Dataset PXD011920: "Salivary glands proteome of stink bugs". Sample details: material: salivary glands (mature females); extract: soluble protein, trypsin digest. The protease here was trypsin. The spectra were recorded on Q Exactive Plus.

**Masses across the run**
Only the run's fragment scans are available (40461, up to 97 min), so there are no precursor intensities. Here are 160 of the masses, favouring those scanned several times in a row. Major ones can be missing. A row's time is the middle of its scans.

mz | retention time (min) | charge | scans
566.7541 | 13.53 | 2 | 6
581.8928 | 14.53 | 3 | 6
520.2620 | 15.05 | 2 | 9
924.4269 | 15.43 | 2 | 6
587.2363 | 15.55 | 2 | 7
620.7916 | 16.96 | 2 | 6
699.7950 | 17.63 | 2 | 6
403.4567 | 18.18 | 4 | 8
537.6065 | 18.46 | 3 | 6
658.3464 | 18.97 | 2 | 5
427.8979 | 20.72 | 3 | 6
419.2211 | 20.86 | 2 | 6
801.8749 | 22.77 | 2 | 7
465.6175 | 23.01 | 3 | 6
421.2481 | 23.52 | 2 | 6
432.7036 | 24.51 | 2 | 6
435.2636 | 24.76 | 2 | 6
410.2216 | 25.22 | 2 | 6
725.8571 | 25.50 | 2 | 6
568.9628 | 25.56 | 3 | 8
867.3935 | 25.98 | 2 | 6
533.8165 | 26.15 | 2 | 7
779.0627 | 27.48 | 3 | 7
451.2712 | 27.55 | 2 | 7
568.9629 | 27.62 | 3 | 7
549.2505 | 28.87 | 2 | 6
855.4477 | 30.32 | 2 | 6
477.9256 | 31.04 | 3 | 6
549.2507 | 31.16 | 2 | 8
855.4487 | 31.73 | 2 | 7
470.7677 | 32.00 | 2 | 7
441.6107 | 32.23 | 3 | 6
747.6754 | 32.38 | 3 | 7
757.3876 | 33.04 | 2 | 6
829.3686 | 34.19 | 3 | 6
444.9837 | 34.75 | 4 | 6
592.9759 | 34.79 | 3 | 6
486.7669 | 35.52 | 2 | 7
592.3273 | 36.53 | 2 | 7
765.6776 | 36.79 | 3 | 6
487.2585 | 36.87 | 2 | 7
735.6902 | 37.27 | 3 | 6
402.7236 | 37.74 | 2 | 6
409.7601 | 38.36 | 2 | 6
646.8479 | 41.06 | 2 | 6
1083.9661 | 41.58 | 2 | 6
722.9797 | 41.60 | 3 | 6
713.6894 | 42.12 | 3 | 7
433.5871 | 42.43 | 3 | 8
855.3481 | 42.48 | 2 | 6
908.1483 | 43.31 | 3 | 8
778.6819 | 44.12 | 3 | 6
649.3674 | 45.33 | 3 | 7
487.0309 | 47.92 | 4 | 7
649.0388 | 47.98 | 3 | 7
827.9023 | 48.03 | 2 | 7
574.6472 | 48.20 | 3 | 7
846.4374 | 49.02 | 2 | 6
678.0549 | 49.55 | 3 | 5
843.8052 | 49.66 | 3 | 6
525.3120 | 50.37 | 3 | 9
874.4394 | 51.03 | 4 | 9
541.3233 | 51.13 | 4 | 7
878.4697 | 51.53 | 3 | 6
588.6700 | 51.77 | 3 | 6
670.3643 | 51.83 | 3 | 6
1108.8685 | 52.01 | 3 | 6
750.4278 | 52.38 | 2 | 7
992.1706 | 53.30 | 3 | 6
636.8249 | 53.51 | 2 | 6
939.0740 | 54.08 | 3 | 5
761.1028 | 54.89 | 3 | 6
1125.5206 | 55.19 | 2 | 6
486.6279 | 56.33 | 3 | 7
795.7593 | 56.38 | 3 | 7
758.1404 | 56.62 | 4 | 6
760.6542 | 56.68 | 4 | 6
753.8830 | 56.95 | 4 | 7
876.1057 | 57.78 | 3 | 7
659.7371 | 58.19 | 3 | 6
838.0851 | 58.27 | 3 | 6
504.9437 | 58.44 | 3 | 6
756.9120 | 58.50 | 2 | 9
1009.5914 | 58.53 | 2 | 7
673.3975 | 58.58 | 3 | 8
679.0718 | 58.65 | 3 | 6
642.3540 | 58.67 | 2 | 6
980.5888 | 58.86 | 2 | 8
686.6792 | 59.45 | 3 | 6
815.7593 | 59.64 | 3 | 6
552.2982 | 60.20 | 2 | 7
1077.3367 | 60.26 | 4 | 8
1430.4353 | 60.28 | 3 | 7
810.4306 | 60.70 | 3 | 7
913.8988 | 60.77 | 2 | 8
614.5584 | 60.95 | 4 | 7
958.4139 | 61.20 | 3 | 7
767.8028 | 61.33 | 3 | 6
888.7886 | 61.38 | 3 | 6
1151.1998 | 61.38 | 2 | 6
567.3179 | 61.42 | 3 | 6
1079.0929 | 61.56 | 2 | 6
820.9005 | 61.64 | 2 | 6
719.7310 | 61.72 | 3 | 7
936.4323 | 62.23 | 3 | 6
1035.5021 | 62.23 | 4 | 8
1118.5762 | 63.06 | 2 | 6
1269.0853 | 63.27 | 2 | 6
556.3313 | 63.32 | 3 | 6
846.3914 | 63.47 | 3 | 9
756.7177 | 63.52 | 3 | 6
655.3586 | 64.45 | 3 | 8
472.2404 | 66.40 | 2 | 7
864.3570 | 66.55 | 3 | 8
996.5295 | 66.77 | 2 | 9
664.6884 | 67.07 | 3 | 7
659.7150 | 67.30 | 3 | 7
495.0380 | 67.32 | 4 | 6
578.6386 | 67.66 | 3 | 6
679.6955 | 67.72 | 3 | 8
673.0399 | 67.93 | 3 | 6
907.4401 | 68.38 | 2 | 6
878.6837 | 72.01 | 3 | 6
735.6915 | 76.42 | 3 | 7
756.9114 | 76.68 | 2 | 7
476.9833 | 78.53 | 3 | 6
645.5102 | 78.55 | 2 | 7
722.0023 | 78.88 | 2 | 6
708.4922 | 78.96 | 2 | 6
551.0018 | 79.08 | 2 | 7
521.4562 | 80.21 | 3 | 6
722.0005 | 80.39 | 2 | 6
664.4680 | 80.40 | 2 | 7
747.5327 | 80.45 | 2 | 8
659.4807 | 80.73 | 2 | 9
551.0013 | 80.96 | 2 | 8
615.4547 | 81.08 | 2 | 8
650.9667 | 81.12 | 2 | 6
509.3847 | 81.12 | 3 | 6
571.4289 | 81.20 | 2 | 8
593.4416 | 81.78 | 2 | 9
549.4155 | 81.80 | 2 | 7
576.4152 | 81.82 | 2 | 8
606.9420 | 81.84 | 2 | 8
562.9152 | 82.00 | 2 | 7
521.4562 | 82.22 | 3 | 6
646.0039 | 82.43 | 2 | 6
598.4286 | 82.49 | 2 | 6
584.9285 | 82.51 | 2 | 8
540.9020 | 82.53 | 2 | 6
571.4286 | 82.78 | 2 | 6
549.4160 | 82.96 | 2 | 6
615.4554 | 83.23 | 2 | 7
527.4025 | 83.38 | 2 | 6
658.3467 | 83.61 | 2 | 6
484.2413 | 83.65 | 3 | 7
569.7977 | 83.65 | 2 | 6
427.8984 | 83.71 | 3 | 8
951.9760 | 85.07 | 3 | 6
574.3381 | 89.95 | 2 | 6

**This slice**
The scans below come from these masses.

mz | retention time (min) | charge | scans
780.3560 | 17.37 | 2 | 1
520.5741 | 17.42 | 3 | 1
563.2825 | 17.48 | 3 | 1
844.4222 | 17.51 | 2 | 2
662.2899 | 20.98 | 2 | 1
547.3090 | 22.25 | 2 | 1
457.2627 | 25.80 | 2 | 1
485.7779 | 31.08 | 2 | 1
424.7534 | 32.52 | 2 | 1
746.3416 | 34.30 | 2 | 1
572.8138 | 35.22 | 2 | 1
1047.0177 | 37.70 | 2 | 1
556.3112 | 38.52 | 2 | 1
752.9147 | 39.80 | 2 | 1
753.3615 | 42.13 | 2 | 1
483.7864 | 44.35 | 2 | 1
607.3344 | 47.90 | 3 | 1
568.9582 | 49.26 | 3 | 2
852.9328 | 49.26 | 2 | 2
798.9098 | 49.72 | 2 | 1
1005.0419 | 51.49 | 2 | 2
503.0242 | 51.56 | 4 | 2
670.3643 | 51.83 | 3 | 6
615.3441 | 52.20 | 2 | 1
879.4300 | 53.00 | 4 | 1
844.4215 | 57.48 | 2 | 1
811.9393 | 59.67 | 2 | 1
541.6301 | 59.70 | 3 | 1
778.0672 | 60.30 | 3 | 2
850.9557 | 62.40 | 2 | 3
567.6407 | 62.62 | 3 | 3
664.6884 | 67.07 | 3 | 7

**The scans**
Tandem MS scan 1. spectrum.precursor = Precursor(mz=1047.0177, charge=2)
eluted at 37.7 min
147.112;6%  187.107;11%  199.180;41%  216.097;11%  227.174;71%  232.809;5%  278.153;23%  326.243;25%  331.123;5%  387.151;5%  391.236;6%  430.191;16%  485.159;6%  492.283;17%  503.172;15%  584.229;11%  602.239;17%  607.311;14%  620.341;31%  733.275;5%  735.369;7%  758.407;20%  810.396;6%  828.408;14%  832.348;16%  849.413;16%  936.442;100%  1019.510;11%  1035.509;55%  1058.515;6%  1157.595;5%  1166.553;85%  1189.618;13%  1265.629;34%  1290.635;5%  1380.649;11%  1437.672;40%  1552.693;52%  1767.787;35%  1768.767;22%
Call: LLVSQDGDVMVSNDGATIMK
P(correct): 99%
Competing matches: nothing close
What each peak is: 147.112 -> y1; 278.153 -> y2; 391.236 -> y3; 492.283 -> y4; 620.341 -> y6; 735.369 -> y7; 849.413 -> y8; 936.442 -> y9; 1035.509 -> y10; 1166.553 -> y11; 1265.629 -> y12; 1380.649 -> y13; 1437.672 -> y14; 1552.693 -> y15; 1767.787 -> y17; 227.174 -> b2; 326.243 -> b3; 828.408 -> b8; 1058.515 -> b10; 1157.595 -> b11; 810.396 -> b8-H2O; 199.180 -> a2; 187.107 -> internal VS; 216.097 -> internal SQ; 331.123 -> internal SQD; 387.151 -> internal DGDV; 430.191 -> internal VSQD

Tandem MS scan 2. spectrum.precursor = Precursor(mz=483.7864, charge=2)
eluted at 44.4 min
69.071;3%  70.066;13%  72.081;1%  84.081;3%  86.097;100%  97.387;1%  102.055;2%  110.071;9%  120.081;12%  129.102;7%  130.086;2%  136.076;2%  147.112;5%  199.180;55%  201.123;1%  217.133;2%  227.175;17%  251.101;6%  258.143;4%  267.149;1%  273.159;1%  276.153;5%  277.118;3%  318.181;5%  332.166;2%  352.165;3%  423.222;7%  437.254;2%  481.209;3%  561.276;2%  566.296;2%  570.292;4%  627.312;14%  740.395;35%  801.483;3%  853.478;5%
Call: IIIGFFEK
P(correct): 99%
Competing matches: nothing close
What each peak is: 147.112 -> y1; 276.153 -> y2; 423.222 -> y3; 570.292 -> y4; 627.312 -> y5; 740.395 -> y6; 853.478 -> y7; 227.175 -> b2; 129.102 -> y1-H2O; 130.086 -> y1-NH3; 258.143 -> y2-H2O; 199.180 -> a2; 277.118 -> internal FE; 318.181 -> internal IGF; 352.165 -> internal GFF; 481.209 -> internal GFFE; 84.081 -> immonium K-NH3; 86.097 -> immonium L/I; 102.055 -> immonium E; 120.081 -> immonium F

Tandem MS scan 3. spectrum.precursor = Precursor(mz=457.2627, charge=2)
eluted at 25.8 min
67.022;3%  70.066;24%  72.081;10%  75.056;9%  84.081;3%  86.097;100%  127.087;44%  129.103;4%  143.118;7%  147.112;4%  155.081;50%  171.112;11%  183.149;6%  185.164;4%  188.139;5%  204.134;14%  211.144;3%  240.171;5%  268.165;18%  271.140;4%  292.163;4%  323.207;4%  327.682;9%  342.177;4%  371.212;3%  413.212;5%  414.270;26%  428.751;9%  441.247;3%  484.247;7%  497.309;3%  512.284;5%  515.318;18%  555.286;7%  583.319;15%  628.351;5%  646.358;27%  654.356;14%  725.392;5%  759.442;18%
Call: GPLMTPIGK
P(correct): 99%
Competing matches: nothing close
What each peak is: 147.112 -> y1; 204.134 -> y2; 414.270 -> y4; 515.318 -> y5; 646.358 -> y6; 759.442 -> y7; 428.751 -> y8(2+); 155.081 -> b2; 268.165 -> b3; 129.103 -> y1-H2O; 497.309 -> y5-H2O; 628.351 -> y6-H2O; 127.087 -> a2; 240.171 -> a3; 143.118 -> internal IG-CO; 171.112 -> internal IG; 183.149 -> internal PL-CO; 211.144 -> internal PL; 70.066 -> immonium P; 84.081 -> immonium K-NH3; 86.097 -> immonium L/I

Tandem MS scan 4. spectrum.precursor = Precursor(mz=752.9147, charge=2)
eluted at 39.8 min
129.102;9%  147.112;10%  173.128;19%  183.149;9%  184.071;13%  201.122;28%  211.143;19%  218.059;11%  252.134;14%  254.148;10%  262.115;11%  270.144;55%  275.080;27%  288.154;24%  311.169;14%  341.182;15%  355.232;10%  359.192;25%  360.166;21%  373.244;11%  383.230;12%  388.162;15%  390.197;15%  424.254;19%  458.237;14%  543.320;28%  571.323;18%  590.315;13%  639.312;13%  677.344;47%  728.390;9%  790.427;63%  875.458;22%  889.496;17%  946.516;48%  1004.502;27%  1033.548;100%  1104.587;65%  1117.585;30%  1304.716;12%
Call: LSSLASGVISSIQDK
P(correct): 99%
Competing matches: nothing close
What each peak is: 147.112 -> y1; 390.197 -> y3; 590.315 -> y5; 677.344 -> y6; 790.427 -> y7; 889.496 -> y8; 946.516 -> y9; 1033.548 -> y10; 1104.587 -> y11; 201.122 -> b2; 288.154 -> b3; 129.102 -> y1-H2O; 270.144 -> b3-H2O; 383.230 -> b4-H2O; 173.128 -> a2; 359.192 -> internal SSLA
Likely also present: GC[Carbamidomethyl]GIIEFANPDLAK/2 at m/z 752.88, with 218.059 -> b2; 275.080 -> b3; 388.162 -> b4; 728.390 -> y7; 875.458 -> y8; 1004.502 -> y9; 1117.585 -> y10

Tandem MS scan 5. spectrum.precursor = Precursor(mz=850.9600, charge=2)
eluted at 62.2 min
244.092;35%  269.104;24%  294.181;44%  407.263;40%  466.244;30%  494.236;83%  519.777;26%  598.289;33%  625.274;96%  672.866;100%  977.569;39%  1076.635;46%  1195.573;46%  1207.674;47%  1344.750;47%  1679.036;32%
Call: DGALHMVGTLAEVLFK
P(correct): 99%
Competing matches: nothing close
What each peak is: 294.181 -> y2; 407.263 -> y3; 977.569 -> y9; 1076.635 -> y10; 1207.674 -> y11; 1344.750 -> y12; 672.866 -> y12(2+); 244.092 -> b3; 494.236 -> b5; 625.274 -> b6; 1195.573 -> b12; 598.289 -> b12(2+); 466.244 -> a5; 269.104 -> internal HM

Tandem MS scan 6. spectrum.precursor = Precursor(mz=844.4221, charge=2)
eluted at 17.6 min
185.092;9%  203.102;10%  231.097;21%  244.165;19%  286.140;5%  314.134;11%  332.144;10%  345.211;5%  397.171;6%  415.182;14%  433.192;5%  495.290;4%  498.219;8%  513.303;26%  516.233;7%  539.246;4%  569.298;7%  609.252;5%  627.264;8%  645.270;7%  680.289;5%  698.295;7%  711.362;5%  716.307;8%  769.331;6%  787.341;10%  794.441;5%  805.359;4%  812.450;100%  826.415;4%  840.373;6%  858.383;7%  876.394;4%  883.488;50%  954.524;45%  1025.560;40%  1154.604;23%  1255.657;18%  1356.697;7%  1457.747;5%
Call: TETTTEAAAPTTPATPK
P(correct): 99%
Competing matches: nothing close
What each peak is: 244.165 -> y2; 345.211 -> y3; 513.303 -> y5; 812.450 -> y8; 883.488 -> y9; 954.524 -> y10; 1025.560 -> y11; 1154.604 -> y12; 1255.657 -> y13; 1356.697 -> y14; 1457.747 -> y15; 231.097 -> b2; 332.144 -> b3; 433.192 -> b4; 805.359 -> b8; 876.394 -> b9; 495.290 -> y5-H2O; 794.441 -> y8-H2O; 569.298 -> y12-NH3(2+); 314.134 -> b3-H2O; 415.182 -> b4-H2O; 516.233 -> b5-H2O; 645.270 -> b6-H2O; 716.307 -> b7-H2O; 787.341 -> b8-H2O; 858.383 -> b9-H2O; 203.102 -> a2

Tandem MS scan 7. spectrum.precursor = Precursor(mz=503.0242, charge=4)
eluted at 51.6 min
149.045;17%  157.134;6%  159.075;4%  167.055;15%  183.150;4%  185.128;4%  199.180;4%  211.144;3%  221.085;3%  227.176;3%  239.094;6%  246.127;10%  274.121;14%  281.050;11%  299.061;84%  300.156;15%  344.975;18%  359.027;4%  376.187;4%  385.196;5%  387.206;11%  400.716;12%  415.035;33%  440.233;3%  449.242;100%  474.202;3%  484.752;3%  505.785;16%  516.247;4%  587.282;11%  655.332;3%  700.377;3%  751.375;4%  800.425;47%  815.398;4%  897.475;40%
Call: C[Carbamidomethyl]LIEALDAILPPSRPTDK
P(correct): 99%
Competing matches: nothing close
What each peak is: 800.425 -> y7; 400.716 -> y7(2+); 897.475 -> y8; 449.242 -> y8(2+); 505.785 -> y9(2+); 274.121 -> b2; 387.206 -> b3; 516.247 -> b4; 587.282 -> b5; 700.377 -> b6; 815.398 -> b7; 300.156 -> y5-NH3(2+); 440.233 -> y8-H2O(2+); 246.127 -> a2; 157.134 -> internal AL-CO; 183.150 -> internal LP-CO; 185.128 -> internal AL; 199.180 -> internal LI-CO; 211.144 -> internal LP; 227.176 -> internal LI

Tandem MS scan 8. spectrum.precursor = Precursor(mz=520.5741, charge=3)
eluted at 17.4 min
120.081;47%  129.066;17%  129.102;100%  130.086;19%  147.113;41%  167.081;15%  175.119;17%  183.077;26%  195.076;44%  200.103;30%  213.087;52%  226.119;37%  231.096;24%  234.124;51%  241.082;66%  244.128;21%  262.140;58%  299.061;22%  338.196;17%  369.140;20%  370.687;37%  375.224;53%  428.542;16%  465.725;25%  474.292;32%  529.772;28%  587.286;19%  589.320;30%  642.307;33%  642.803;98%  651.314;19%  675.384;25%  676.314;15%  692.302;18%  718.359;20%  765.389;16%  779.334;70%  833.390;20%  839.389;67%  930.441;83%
Call: EEQDKPDEDVLDK
P(correct): 99%
Competing matches: nothing close
What each peak is: 147.113 -> y1; 262.140 -> y2; 375.224 -> y3; 474.292 -> y4; 589.320 -> y5; 718.359 -> y6; 833.390 -> y7; 930.441 -> y8; 465.725 -> y8(2+); 529.772 -> y9(2+); 587.286 -> y10(2+); 651.314 -> y11(2+); 129.102 -> y1-H2O; 130.086 -> y1-NH3; 244.128 -> y2-H2O; 642.307 -> y11-H2O(2+); 642.803 -> y11-NH3(2+); 241.082 -> b2-H2O; 369.140 -> b3-H2O; 231.096 -> a2; 213.087 -> internal PD

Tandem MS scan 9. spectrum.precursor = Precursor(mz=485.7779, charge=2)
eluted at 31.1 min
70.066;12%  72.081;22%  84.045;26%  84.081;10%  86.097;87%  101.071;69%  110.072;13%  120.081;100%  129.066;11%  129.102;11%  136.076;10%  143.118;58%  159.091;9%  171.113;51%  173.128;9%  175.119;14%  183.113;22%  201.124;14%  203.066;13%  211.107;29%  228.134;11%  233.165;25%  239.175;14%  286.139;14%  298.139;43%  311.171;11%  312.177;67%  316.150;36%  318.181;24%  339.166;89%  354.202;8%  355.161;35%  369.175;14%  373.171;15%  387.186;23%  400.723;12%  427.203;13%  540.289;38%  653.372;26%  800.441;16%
Call: GLFIIDHR
P(correct): 95%
Competing matches: nothing close
What each peak is: 175.119 -> y1; 312.177 -> y2; 427.203 -> y3; 540.289 -> y4; 653.372 -> y5; 800.441 -> y6; 400.723 -> y6(2+); 171.113 -> b2; 318.181 -> b3; 143.118 -> a2; 86.097 -> immonium L/I; 110.072 -> immonium H; 120.081 -> immonium F

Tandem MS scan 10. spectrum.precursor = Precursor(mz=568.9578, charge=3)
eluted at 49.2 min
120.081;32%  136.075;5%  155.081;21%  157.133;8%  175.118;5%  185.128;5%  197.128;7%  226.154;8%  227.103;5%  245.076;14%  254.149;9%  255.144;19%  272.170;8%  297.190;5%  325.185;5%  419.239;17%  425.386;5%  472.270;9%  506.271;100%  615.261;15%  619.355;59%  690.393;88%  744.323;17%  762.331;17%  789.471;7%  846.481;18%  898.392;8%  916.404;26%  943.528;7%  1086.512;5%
Call: QLEDEFPGVAISFPR
P(correct): 99%
Competing matches: nothing close
What each peak is: 175.118 -> y1; 272.170 -> y2; 419.239 -> y3; 506.271 -> y4; 619.355 -> y5; 690.393 -> y6; 846.481 -> y8; 943.528 -> y9; 472.270 -> y9(2+); 615.261 -> b5; 762.331 -> b6; 916.404 -> b8; 1086.512 -> b10; 255.144 -> y2-NH3; 744.323 -> b6-H2O; 898.392 -> b8-H2O; 155.081 -> internal PG; 157.133 -> internal AI-CO; 185.128 -> internal AI; 245.076 -> internal ED; 254.149 -> internal PGV; 325.185 -> internal PGVA; 120.081 -> immonium F

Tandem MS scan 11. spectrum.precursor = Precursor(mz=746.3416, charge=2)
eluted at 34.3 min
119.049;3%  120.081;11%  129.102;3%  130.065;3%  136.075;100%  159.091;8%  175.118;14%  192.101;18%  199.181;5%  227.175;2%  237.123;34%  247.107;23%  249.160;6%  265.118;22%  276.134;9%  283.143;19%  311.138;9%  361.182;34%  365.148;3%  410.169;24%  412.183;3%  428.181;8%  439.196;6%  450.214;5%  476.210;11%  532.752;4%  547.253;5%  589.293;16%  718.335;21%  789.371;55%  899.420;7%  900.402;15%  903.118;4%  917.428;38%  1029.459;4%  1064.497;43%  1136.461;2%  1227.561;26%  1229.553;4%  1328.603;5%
Call: YTYFQAELDGER
P(correct): 99%
Competing matches: nothing close
What each peak is: 175.118 -> y1; 361.182 -> y3; 476.210 -> y4; 589.293 -> y5; 718.335 -> y6; 789.371 -> y7; 917.428 -> y8; 1064.497 -> y9; 532.752 -> y9(2+); 1227.561 -> y10; 1328.603 -> y11; 265.118 -> b2; 428.181 -> b3; 899.420 -> y8-H2O; 900.402 -> y8-NH3; 450.214 -> y8-H2O(2+); 247.107 -> b2-H2O; 410.169 -> b3-H2O; 237.123 -> a2; 276.134 -> internal FQ; 283.143 -> internal YF-CO; 311.138 -> internal YF; 412.183 -> internal TYF; 439.196 -> internal YFQ; 120.081 -> immonium F; 136.075 -> immonium Y

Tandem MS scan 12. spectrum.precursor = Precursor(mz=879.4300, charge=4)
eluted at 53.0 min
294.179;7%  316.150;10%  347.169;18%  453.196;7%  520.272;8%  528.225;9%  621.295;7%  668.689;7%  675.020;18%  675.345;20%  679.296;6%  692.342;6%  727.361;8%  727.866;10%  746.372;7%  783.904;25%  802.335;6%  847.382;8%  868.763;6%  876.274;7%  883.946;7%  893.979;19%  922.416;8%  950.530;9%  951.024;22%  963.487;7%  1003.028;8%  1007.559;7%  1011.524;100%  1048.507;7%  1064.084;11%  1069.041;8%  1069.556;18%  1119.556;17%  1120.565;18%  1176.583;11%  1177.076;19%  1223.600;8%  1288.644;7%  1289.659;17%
Call: AQFMTLWDGLNTDPGTTVIVMGATNRPHDLDK
P(correct): 90%
Competing matches: nothing close
What each peak is: 1223.600 -> y11; 727.361 -> y13(2+); 783.904 -> y14(2+); 1011.524 -> y19(2+); 1069.041 -> y20(2+); 1119.556 -> y21(2+); 1176.583 -> y22(2+); 347.169 -> b3; 692.342 -> b6; 727.866 -> y13(2+) iso1; 1177.076 -> y22(2+) iso1

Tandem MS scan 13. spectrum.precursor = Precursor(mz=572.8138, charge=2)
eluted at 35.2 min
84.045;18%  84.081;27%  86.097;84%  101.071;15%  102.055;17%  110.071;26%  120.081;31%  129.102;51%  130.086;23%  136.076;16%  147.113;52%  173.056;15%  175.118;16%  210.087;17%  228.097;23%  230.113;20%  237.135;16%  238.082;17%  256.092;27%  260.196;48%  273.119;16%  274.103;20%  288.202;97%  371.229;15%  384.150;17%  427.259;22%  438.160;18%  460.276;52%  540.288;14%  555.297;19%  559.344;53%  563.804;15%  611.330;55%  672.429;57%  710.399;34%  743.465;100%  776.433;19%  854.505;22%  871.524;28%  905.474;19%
Call: N[Deamidated]GTQALVAELK
P(correct): 98%
Competing matches: nothing close
What each peak is: 147.113 -> y1; 260.196 -> y2; 460.276 -> y4; 559.344 -> y5; 672.429 -> y6; 743.465 -> y7; 871.524 -> y8; 173.056 -> b2; 274.103 -> b3; 129.102 -> y1-H2O; 130.086 -> y1-NH3; 371.229 -> y3-H2O; 854.505 -> y8-NH3; 427.259 -> y8-H2O(2+); 256.092 -> b3-H2O; 384.150 -> b4-H2O; 563.804 -> parent-H2O(2+); 230.113 -> internal TQ; 84.045 -> immonium E-H2O; 84.081 -> immonium K-NH3; 86.097 -> immonium L/I; 101.071 -> immonium Q; 102.055 -> immonium E

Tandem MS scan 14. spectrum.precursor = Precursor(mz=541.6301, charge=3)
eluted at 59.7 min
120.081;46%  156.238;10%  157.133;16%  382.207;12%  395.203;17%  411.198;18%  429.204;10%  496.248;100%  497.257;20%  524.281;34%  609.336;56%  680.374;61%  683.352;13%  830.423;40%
Call: IPGNIGMFLALTGYR
P(correct): 99%
Competing matches: nothing close
What each peak is: 395.203 -> y3; 496.248 -> y4; 609.336 -> y5; 680.374 -> y6; 382.207 -> b4; 683.352 -> b7; 830.423 -> b8; 120.081 -> immonium F

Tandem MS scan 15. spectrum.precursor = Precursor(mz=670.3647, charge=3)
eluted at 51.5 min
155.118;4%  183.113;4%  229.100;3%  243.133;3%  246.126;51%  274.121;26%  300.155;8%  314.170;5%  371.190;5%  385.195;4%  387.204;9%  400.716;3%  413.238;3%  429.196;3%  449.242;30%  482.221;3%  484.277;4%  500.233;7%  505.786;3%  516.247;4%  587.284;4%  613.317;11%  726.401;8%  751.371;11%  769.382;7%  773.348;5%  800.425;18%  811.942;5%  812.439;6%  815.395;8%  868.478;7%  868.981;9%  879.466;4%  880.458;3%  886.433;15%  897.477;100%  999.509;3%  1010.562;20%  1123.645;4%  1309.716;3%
The same neutral mass as scan 7, in a different charge state and at about the same time. Shared peaks include scan 7's b4, b5, b7, y7, y7(2+), y8, y8(2+) and y9(2+).
Call: C[Carbamidomethyl]LIEALDAILPPSRPTDK
P(correct): 99%
Competing matches: nothing close
What each peak is: 800.425 -> y7; 400.716 -> y7(2+); 897.477 -> y8; 449.242 -> y8(2+); 1010.562 -> y9; 505.786 -> y9(2+); 1123.645 -> y10; 1309.716 -> y12; 811.942 -> y15(2+); 868.478 -> y16(2+); 274.121 -> b2; 387.204 -> b3; 516.247 -> b4; 587.284 -> b5; 815.395 -> b7; 886.433 -> b8; 999.509 -> b9; 879.466 -> y8-H2O; 880.458 -> y8-NH3; 246.126 -> a2; 243.133 -> internal IE; 300.155 -> internal ALD; 314.170 -> internal IEA; 371.190 -> internal ALDA; 413.238 -> internal LDAI; 429.196 -> internal EALD; 812.439 -> y15(2+) iso1; 868.981 -> y16(2+) iso1

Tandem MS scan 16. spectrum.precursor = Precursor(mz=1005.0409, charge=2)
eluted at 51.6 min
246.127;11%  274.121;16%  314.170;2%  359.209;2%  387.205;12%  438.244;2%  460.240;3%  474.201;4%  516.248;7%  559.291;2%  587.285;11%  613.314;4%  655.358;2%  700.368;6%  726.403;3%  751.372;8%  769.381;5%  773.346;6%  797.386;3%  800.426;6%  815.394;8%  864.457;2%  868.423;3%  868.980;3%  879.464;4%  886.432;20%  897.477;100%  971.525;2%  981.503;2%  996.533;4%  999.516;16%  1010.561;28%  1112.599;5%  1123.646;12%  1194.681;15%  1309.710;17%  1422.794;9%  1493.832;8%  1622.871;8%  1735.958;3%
The same neutral mass as scan 7, in a different charge state and at about the same time. Recurring here: scan 7's b2, b3, b4, b5, b6, b7, y7 and y8.
Call: C[Carbamidomethyl]LIEALDAILPPSRPTDK
P(correct): 99%
Competing matches: nothing close
What each peak is: 460.240 -> y4; 800.426 -> y7; 897.477 -> y8; 1010.561 -> y9; 1123.646 -> y10; 1194.681 -> y11; 1309.710 -> y12; 655.358 -> y12(2+); 1422.794 -> y13; 1493.832 -> y14; 1622.871 -> y15; 1735.958 -> y16; 274.121 -> b2; 387.205 -> b3; 516.248 -> b4; 587.285 -> b5; 700.368 -> b6; 815.394 -> b7; 886.432 -> b8; 999.516 -> b9; 1112.599 -> b10; 879.464 -> y8-H2O; 797.386 -> b7-H2O; 868.423 -> b8-H2O; 981.503 -> b9-H2O; 246.127 -> a2; 359.209 -> a3; 559.291 -> a5; 971.525 -> a9; 996.533 -> parent-NH3(2+); 314.170 -> internal IEA; 438.244 -> internal PPSR

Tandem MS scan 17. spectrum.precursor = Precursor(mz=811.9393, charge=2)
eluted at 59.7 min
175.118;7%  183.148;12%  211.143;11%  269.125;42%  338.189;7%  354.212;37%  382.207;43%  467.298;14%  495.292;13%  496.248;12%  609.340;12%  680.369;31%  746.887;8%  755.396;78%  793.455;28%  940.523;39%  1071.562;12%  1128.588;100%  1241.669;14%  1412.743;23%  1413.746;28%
Same neutral mass as scan 14, at another charge and at about the same time. Shared peaks include that scan's b4, y4, y5 and y6.
Call: IPGNIGMFLALTGYR
P(correct): 99%
Competing matches: nothing close
What each peak is: 175.118 -> y1; 496.248 -> y4; 609.340 -> y5; 680.369 -> y6; 793.455 -> y7; 940.523 -> y8; 1071.562 -> y9; 1128.588 -> y10; 1241.669 -> y11; 1412.743 -> y13; 755.396 -> y14(2+); 211.143 -> b2; 382.207 -> b4; 495.292 -> b5; 746.887 -> y14-NH3(2+); 183.148 -> a2; 354.212 -> a4; 467.298 -> a5; 269.125 -> internal PGN; 1413.746 -> y13 iso1

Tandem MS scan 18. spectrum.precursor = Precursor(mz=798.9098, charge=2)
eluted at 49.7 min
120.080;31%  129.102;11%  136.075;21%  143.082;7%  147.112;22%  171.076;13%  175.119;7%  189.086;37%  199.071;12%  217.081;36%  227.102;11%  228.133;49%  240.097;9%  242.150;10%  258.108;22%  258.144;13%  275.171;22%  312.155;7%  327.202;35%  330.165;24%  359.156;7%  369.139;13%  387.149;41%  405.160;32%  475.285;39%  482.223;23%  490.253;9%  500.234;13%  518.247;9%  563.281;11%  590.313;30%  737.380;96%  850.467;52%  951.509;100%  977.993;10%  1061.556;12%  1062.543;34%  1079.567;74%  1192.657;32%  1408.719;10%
Call: STSELQTIFDSIQK
P(correct): 99%
Competing matches: nothing close
What each peak is: 147.112 -> y1; 275.171 -> y2; 475.285 -> y4; 590.313 -> y5; 737.380 -> y6; 850.467 -> y7; 951.509 -> y8; 1079.567 -> y9; 1192.657 -> y10; 1408.719 -> y12; 189.086 -> b2; 405.160 -> b4; 518.247 -> b5; 129.102 -> y1-H2O; 258.144 -> y2-NH3; 1061.556 -> y9-H2O; 1062.543 -> y9-NH3; 171.076 -> b2-H2O; 258.108 -> b3-H2O; 387.149 -> b4-H2O; 500.234 -> b5-H2O; 490.253 -> a5; 199.071 -> internal SE-H2O; 217.081 -> internal SE; 242.150 -> internal LQ; 312.155 -> internal SEL-H2O; 330.165 -> internal SEL; 120.080 -> immonium F

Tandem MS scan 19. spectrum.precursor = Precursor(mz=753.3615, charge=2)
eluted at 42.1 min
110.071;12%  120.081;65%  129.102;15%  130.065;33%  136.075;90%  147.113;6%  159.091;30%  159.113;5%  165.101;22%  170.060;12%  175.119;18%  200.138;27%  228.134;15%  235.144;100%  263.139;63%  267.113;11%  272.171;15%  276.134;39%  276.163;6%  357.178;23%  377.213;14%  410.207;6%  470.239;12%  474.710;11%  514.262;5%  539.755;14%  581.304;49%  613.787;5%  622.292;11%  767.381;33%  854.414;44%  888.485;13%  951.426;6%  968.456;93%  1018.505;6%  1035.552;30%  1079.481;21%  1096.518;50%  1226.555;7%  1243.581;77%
Call: YVFQNSWGFTTR
P(correct): 99%
Competing matches: nothing close
What each peak is: 175.119 -> y1; 276.163 -> y2; 377.213 -> y3; 581.304 -> y5; 767.381 -> y6; 854.414 -> y7; 968.456 -> y8; 1096.518 -> y9; 1243.581 -> y10; 622.292 -> y10(2+); 263.139 -> b2; 410.207 -> b3; 951.426 -> y8-NH3; 1079.481 -> y9-NH3; 539.755 -> y9-H2O(2+); 1226.555 -> y10-NH3; 613.787 -> y10-NH3(2+); 235.144 -> a2; 276.134 -> internal FQ; 120.081 -> immonium F; 136.075 -> immonium Y; 159.091 -> immonium W

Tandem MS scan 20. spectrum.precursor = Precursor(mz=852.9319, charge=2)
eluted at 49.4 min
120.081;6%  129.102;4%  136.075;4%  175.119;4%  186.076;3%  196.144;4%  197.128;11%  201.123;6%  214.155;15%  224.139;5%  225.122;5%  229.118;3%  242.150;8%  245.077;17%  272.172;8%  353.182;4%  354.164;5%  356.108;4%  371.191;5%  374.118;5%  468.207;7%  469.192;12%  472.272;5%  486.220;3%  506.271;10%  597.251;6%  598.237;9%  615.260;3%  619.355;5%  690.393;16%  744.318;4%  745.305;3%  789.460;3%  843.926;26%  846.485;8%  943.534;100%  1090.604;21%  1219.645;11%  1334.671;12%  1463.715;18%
The same neutral mass as scan 10, in a different charge state and at about the same time. Recurring here: scan 10's y1, y2, y4, y5, y6, y8, y9 and y9(2+).
Call: QLEDEFPGVAISFPR
P(correct): 99%
Competing matches: nothing close
What each peak is: 175.119 -> y1; 272.172 -> y2; 506.271 -> y4; 619.355 -> y5; 690.393 -> y6; 789.460 -> y7; 846.485 -> y8; 943.534 -> y9; 472.272 -> y9(2+); 1090.604 -> y10; 1219.645 -> y11; 1334.671 -> y12; 1463.715 -> y13; 242.150 -> b2; 371.191 -> b3; 486.220 -> b4; 615.260 -> b5; 224.139 -> b2-H2O; 225.122 -> b2-NH3; 353.182 -> b3-H2O; 354.164 -> b3-NH3; 468.207 -> b4-H2O; 469.192 -> b4-NH3; 597.251 -> b5-H2O; 598.237 -> b5-NH3; 744.318 -> b6-H2O; 745.305 -> b6-NH3; 214.155 -> a2; 843.926 -> parent-H2O(2+); 201.123 -> internal IS; 245.077 -> internal ED; 356.108 -> internal EDE-H2O; 374.118 -> internal EDE; 120.081 -> immonium F

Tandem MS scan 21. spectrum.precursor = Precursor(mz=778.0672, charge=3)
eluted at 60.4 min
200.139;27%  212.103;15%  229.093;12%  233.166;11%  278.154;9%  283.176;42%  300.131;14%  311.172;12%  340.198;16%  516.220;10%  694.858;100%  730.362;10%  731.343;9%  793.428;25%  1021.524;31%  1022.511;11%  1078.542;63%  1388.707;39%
Call: NNASFITPVPGGVGPMTVAMLMK
P(correct): 90%
Competing matches: nothing close
What each peak is: 278.154 -> y2; 793.428 -> y7; 1021.524 -> y9; 1078.542 -> y10; 1388.707 -> y14; 694.858 -> y14(2+); 229.093 -> b2; 300.131 -> b3; 516.220 -> b5-H2O; 730.362 -> b7-H2O; 731.343 -> b7-NH3; 212.103 -> internal PGG; 311.172 -> internal VPGG

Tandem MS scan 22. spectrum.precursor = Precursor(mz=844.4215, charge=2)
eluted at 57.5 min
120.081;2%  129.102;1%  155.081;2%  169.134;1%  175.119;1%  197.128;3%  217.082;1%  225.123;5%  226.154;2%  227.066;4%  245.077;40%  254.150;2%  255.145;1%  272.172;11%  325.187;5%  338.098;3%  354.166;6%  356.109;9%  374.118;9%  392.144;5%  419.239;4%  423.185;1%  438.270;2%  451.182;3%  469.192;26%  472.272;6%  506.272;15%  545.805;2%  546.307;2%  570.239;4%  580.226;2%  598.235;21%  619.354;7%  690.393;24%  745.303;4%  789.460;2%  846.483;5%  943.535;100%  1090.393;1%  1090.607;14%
Against scan 20, this peptide measures about 17.02 Da lighter. Shared peaks include scan 20's y4, y5, y6, y7, y8, y9, y9(2+) and y10. Moved by the same mass: that scan's b2 to 225.123, b3 to 354.166, b4 to 469.192, b5 to 598.235.
Call: [Gln->pyro-Glu]-QLEDEFPGVAISFPR
P(correct): 99%
Competing matches: nothing close
What each peak is: 175.119 -> y1; 272.172 -> y2; 419.239 -> y3; 506.272 -> y4; 619.354 -> y5; 690.393 -> y6; 789.460 -> y7; 846.483 -> y8; 943.535 -> y9; 472.272 -> y9(2+); 1090.607 -> y10; 545.805 -> y10(2+); 225.123 -> b2; 354.166 -> b3; 469.192 -> b4; 598.235 -> b5; 745.303 -> b6; 255.145 -> y2-NH3; 451.182 -> b4-H2O; 580.226 -> b5-H2O; 197.128 -> a2; 570.239 -> a5; 155.081 -> internal PG; 217.082 -> internal ED-CO; 227.066 -> internal ED-H2O; 245.077 -> internal ED; 254.150 -> internal PGV; 325.187 -> internal PGVA; 356.109 -> internal EDE-H2O; 374.118 -> internal EDE; 392.144 -> internal DEF; 438.270 -> internal PGVAI; 120.081 -> immonium F; 546.307 -> y10(2+) iso1

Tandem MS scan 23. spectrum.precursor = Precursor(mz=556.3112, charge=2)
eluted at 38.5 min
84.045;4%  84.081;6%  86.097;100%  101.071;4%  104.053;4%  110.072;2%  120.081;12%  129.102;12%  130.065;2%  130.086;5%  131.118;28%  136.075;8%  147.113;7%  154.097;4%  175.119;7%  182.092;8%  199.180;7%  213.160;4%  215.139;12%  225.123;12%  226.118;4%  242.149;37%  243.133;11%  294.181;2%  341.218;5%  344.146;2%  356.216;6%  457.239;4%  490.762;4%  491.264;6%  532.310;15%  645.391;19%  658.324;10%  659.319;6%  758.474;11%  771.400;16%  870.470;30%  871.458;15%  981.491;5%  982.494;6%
Call: LQVLSNYFK
P(correct): 99%
Competing matches: nothing close
What each peak is: 147.113 -> y1; 294.181 -> y2; 457.239 -> y3; 658.324 -> y5; 771.400 -> y6; 870.470 -> y7; 242.149 -> b2; 341.218 -> b3; 129.102 -> y1-H2O; 130.086 -> y1-NH3; 981.491 -> y8-NH3; 490.762 -> y8-H2O(2+); 225.123 -> b2-NH3; 213.160 -> internal VL; 84.045 -> immonium Q-NH3; 84.081 -> immonium K-NH3; 86.097 -> immonium L/I; 101.071 -> immonium Q; 120.081 -> immonium F; 136.075 -> immonium Y; 982.494 -> y8-NH3 iso1

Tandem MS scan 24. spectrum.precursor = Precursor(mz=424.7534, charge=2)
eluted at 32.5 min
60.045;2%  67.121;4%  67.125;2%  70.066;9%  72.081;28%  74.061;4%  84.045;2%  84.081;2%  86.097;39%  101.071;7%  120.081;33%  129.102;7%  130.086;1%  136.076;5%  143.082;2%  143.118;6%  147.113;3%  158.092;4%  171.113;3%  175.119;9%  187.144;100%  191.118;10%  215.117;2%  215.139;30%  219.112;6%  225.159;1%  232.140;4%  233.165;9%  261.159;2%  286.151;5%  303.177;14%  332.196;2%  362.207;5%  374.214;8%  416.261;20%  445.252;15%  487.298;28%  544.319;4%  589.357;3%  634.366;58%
Call: TLFAIAGR
P(correct): 99%
Competing matches: nothing close
What each peak is: 175.119 -> y1; 232.140 -> y2; 303.177 -> y3; 416.261 -> y4; 487.298 -> y5; 634.366 -> y6; 215.139 -> b2; 362.207 -> b3; 158.092 -> y1-NH3; 215.117 -> y2-NH3; 286.151 -> y3-NH3; 74.061 -> a1; 187.144 -> a2; 191.118 -> internal FA-CO; 219.112 -> internal FA; 233.165 -> internal LF-CO; 261.159 -> internal LF; 332.196 -> internal LFA; 86.097 -> immonium L/I; 120.081 -> immonium F

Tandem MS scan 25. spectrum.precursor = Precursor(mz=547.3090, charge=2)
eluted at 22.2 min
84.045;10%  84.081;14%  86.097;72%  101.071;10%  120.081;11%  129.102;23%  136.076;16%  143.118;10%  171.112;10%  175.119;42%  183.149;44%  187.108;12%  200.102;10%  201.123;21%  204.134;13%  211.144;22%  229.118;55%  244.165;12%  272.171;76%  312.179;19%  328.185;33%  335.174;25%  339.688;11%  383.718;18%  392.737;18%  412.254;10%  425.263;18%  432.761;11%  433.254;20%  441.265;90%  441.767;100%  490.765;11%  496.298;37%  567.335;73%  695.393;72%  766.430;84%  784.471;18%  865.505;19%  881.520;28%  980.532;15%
Call: LDVAQAALHR
P(correct): 99%
Competing matches: nothing close
What each peak is: 175.119 -> y1; 312.179 -> y2; 425.263 -> y3; 496.298 -> y4; 567.335 -> y5; 695.393 -> y6; 766.430 -> y7; 383.718 -> y7(2+); 865.505 -> y8; 433.254 -> y8(2+); 980.532 -> y9; 490.765 -> y9(2+); 229.118 -> b2; 328.185 -> b3; 339.688 -> y6-NH3(2+); 201.123 -> a2; 143.118 -> internal VA-CO; 171.112 -> internal VA; 200.102 -> internal AQ; 84.045 -> immonium Q-NH3; 86.097 -> immonium L/I; 101.071 -> immonium Q

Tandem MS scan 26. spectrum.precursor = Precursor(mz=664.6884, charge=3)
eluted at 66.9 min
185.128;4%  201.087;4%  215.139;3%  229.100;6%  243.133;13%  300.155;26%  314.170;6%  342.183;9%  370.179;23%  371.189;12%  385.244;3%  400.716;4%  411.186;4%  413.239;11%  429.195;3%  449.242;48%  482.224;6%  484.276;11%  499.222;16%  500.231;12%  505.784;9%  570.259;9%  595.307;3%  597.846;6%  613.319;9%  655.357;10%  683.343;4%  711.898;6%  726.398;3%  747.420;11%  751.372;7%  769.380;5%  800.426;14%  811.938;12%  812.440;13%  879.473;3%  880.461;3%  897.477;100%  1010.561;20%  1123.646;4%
Compared with scan 16, the neutral mass is about 17.02 Da lighter. Shared peaks include scan 16's y7, y8, y9, y10 and y12(2+). Moved by the same mass: that scan's b3 to 370.179, b4 to 499.222, b5 to 570.259, b6 to 683.343.
Call: C[Pyro-carbamidomethyl]LIEALDAILPPSRPTDK
P(correct): 70%
Competing matches: nothing close
What each peak is: 800.426 -> y7; 400.716 -> y7(2+); 897.477 -> y8; 449.242 -> y8(2+); 1010.561 -> y9; 505.784 -> y9(2+); 1123.646 -> y10; 597.846 -> y11(2+); 655.357 -> y12(2+); 711.898 -> y13(2+); 747.420 -> y14(2+); 811.938 -> y15(2+); 370.179 -> b3; 499.222 -> b4; 570.259 -> b5; 683.343 -> b6; 879.473 -> y8-H2O; 229.100 -> a2; 342.183 -> a3; 185.128 -> internal AL; 201.087 -> internal EA; 215.139 -> internal IE-CO; 243.133 -> internal IE; 300.155 -> internal ALD; 314.170 -> internal IEA; 371.189 -> internal ALDA; 413.239 -> internal LDAI; 429.195 -> internal EALD; 812.440 -> y15(2+) iso1

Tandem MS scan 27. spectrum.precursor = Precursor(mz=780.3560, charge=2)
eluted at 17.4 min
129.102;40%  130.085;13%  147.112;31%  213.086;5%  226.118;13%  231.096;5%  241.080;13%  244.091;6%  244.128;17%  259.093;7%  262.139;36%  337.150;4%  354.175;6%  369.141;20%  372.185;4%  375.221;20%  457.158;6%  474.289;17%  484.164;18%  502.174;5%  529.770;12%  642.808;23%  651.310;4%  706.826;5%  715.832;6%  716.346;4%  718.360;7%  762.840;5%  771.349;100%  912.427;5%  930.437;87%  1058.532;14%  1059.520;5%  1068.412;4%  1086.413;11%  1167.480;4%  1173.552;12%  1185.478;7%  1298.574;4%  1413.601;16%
The same neutral mass as scan 8, at another charge and at about the same time. Shared peaks include scan 8's y1, y2, y3, y4, y6, y8, y9(2+) and y11(2+).
Call: EEQDKPDEDVLDK
P(correct): 99%
Competing matches: nothing close
What each peak is: 147.112 -> y1; 262.139 -> y2; 375.221 -> y3; 474.289 -> y4; 718.360 -> y6; 930.437 -> y8; 1058.532 -> y9; 529.770 -> y9(2+); 1173.552 -> y10; 651.310 -> y11(2+); 715.832 -> y12(2+); 259.093 -> b2; 502.174 -> b4; 1086.413 -> b9; 1185.478 -> b10; 1298.574 -> b11; 1413.601 -> b12; 129.102 -> y1-H2O; 130.085 -> y1-NH3; 244.128 -> y2-H2O; 912.427 -> y8-H2O; 642.808 -> y11-NH3(2+); 706.826 -> y12-H2O(2+); 241.080 -> b2-H2O; 369.141 -> b3-H2O; 484.164 -> b4-H2O; 1068.412 -> b9-H2O; 1167.480 -> b10-H2O; 231.096 -> a2; 771.349 -> parent-H2O(2+); 213.086 -> internal PD; 244.091 -> internal QD; 372.185 -> internal QDK; 457.158 -> internal PDED

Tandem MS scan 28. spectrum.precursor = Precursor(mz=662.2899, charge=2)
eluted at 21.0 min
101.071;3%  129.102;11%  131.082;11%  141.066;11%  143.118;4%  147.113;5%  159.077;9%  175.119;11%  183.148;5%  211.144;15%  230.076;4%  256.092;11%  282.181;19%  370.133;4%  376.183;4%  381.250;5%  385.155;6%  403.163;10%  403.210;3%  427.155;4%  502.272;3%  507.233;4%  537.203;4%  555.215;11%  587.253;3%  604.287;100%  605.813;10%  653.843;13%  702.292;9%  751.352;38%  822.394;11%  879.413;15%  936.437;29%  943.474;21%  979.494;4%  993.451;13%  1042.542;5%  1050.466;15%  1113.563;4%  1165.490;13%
Call: GTDGGGGAFPGGSMR
P(correct): 99%
Competing matches: nothing close
What each peak is: 175.119 -> y1; 507.233 -> y5; 604.287 -> y6; 751.352 -> y7; 376.183 -> y7(2+); 822.394 -> y8; 879.413 -> y9; 936.437 -> y10; 993.451 -> y11; 1050.466 -> y12; 1165.490 -> y13; 159.077 -> b2; 587.253 -> y6-NH3; 141.066 -> b2-H2O; 256.092 -> b3-H2O; 370.133 -> b5-H2O; 427.155 -> b6-H2O; 555.215 -> b8-H2O; 702.292 -> b9-H2O; 131.082 -> a2; 230.076 -> internal DGG

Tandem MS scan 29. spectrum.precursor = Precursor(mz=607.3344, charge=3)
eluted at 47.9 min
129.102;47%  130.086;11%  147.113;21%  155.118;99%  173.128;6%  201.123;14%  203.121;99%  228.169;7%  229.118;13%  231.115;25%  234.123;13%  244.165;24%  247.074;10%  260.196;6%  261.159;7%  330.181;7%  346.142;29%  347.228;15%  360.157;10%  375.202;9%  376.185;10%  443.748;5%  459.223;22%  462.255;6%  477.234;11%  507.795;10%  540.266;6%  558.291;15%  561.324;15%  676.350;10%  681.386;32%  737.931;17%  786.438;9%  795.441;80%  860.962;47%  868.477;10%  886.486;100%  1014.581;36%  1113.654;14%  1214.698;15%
Call: VMDLFTVKPIDAE[Methyl]SIK
P(correct): 85%
Competing matches: nothing close
What each peak is: 147.113 -> y1; 260.196 -> y2; 347.228 -> y3; 561.324 -> y5; 676.350 -> y6; 886.486 -> y8; 443.748 -> y8(2+); 1014.581 -> y9; 507.795 -> y9(2+); 1113.654 -> y10; 1214.698 -> y11; 681.386 -> y12(2+); 737.931 -> y13(2+); 795.441 -> y14(2+); 860.962 -> y15(2+); 231.115 -> b2; 346.142 -> b3; 459.223 -> b4; 129.102 -> y1-H2O; 130.086 -> y1-NH3; 868.477 -> y8-H2O; 786.438 -> y14-H2O(2+); 203.121 -> a2; 173.128 -> internal TV-CO; 201.123 -> internal TV; 228.169 -> internal VK; 229.118 -> internal DL; 247.074 -> internal MD; 261.159 -> internal LF; 360.157 -> internal MDL; 376.185 -> internal DLF; 477.234 -> internal DLFT; 540.266 -> internal PIDAE[Methyl]

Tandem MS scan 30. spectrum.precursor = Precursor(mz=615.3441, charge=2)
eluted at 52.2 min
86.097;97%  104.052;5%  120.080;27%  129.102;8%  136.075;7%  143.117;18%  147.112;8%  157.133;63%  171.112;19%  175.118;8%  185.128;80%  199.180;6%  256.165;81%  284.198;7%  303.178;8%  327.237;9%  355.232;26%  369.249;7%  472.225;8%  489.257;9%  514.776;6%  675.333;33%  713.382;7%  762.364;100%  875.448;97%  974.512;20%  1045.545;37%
Call: ALAVLSWWQR
P(correct): 99%
Competing matches: nothing close
What each peak is: 175.118 -> y1; 303.178 -> y2; 489.257 -> y3; 675.333 -> y4; 762.364 -> y5; 875.448 -> y6; 974.512 -> y7; 1045.545 -> y8; 185.128 -> b2; 256.165 -> b3; 355.232 -> b4; 472.225 -> y3-NH3; 157.133 -> a2; 327.237 -> a4; 143.117 -> internal AV-CO; 171.112 -> internal AV; 284.198 -> internal LAV; 86.097 -> immonium L/I

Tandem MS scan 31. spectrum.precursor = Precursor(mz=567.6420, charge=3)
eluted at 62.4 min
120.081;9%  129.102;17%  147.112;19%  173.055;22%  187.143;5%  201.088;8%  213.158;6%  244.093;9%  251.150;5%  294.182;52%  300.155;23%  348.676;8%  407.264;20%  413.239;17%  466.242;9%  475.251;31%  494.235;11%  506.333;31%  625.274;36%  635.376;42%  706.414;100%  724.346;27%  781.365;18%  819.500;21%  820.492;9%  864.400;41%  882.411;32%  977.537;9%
The same neutral mass as scan 5, at another charge and at about the same time. The peaks in common include scan 5's b3, b5, b6, y2 and y3.
Call: DGALHMVGTLAEVLFK
P(correct): 99%
Competing matches: nothing close
What each peak is: 147.112 -> y1; 294.182 -> y2; 407.264 -> y3; 506.333 -> y4; 635.376 -> y5; 706.414 -> y6; 819.500 -> y7; 173.055 -> b2; 244.093 -> b3; 494.235 -> b5; 625.274 -> b6; 724.346 -> b7; 781.365 -> b8; 882.411 -> b9; 129.102 -> y1-H2O; 864.400 -> b9-H2O; 466.242 -> a5; 201.088 -> internal AE; 213.158 -> internal VL; 251.150 -> internal LH; 300.155 -> internal AEV; 413.239 -> internal LAEV; 120.081 -> immonium F

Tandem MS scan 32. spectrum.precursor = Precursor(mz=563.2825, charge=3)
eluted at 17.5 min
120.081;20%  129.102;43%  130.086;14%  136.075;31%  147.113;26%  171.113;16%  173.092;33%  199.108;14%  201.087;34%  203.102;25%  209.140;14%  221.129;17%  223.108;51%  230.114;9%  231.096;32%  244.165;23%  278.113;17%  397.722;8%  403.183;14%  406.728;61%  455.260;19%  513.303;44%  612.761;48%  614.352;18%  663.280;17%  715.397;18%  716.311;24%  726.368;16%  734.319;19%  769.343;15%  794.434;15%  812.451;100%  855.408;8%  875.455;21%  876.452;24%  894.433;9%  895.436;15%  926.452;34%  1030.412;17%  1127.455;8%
The same neutral mass as scan 6, at another charge and at about the same time. The peaks in common include that scan's b2, y2, y5 and y8.
Call: TETTTEAAAPTTPATPK
P(correct): 99%
Competing matches: nothing close
What each peak is: 147.113 -> y1; 244.165 -> y2; 513.303 -> y5; 614.352 -> y6; 715.397 -> y7; 812.451 -> y8; 406.728 -> y8(2+); 231.096 -> b2; 663.280 -> b6; 734.319 -> b7; 129.102 -> y1-H2O; 130.086 -> y1-NH3; 794.434 -> y8-H2O; 397.722 -> y8-H2O(2+); 716.311 -> b7-H2O; 203.102 -> a2; 171.113 -> internal PT-CO; 173.092 -> internal AT; 199.108 -> internal PT; 201.087 -> internal EA; 403.183 -> internal TTEA

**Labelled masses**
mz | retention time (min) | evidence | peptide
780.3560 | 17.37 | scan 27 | EEQDKPDEDVLDK
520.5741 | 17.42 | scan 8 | EEQDKPDEDVLDK
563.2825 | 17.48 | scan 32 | TETTTEAAAPTTPATPK
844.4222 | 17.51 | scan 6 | TETTTEAAAPTTPATPK
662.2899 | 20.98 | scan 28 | GTDGGGGAFPGGSMR
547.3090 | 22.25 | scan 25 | LDVAQAALHR
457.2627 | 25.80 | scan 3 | GPLMTPIGK
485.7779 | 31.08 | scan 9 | GLFIIDHR
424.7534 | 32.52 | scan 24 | TLFAIAGR
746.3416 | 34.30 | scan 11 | YTYFQAELDGER
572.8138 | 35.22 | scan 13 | N[Deamidated]GTQALVAELK
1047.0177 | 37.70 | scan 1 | LLVSQDGDVMVSNDGATIMK
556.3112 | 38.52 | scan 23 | LQVLSNYFK
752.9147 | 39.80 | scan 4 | LSSLASGVISSIQDK
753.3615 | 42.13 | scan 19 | YVFQNSWGFTTR
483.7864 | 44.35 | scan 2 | IIIGFFEK
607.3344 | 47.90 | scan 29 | VMDLFTVKPIDAE[Methyl]SIK
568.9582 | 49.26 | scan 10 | QLEDEFPGVAISFPR
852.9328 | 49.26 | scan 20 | QLEDEFPGVAISFPR
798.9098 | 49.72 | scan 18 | STSELQTIFDSIQK
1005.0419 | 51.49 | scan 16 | C[Carbamidomethyl]LIEALDAILPPSRPTDK
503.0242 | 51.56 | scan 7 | C[Carbamidomethyl]LIEALDAILPPSRPTDK
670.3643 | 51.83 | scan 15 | C[Carbamidomethyl]LIEALDAILPPSRPTDK
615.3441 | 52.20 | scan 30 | ALAVLSWWQR
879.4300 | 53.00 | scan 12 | AQFMTLWDGLNTDPGTTVIVMGATNRPHDLDK
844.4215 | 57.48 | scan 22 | [Gln->pyro-Glu]-QLEDEFPGVAISFPR
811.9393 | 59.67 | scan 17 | IPGNIGMFLALTGYR
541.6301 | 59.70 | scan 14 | IPGNIGMFLALTGYR
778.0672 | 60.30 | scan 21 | NNASFITPVPGGVGPMTVAMLMK
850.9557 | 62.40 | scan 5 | DGALHMVGTLAEVLFK
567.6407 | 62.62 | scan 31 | DGALHMVGTLAEVLFK
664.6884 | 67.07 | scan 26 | C[Pyro-carbamidomethyl]LIEALDAILPPSRPTDK (uncertain)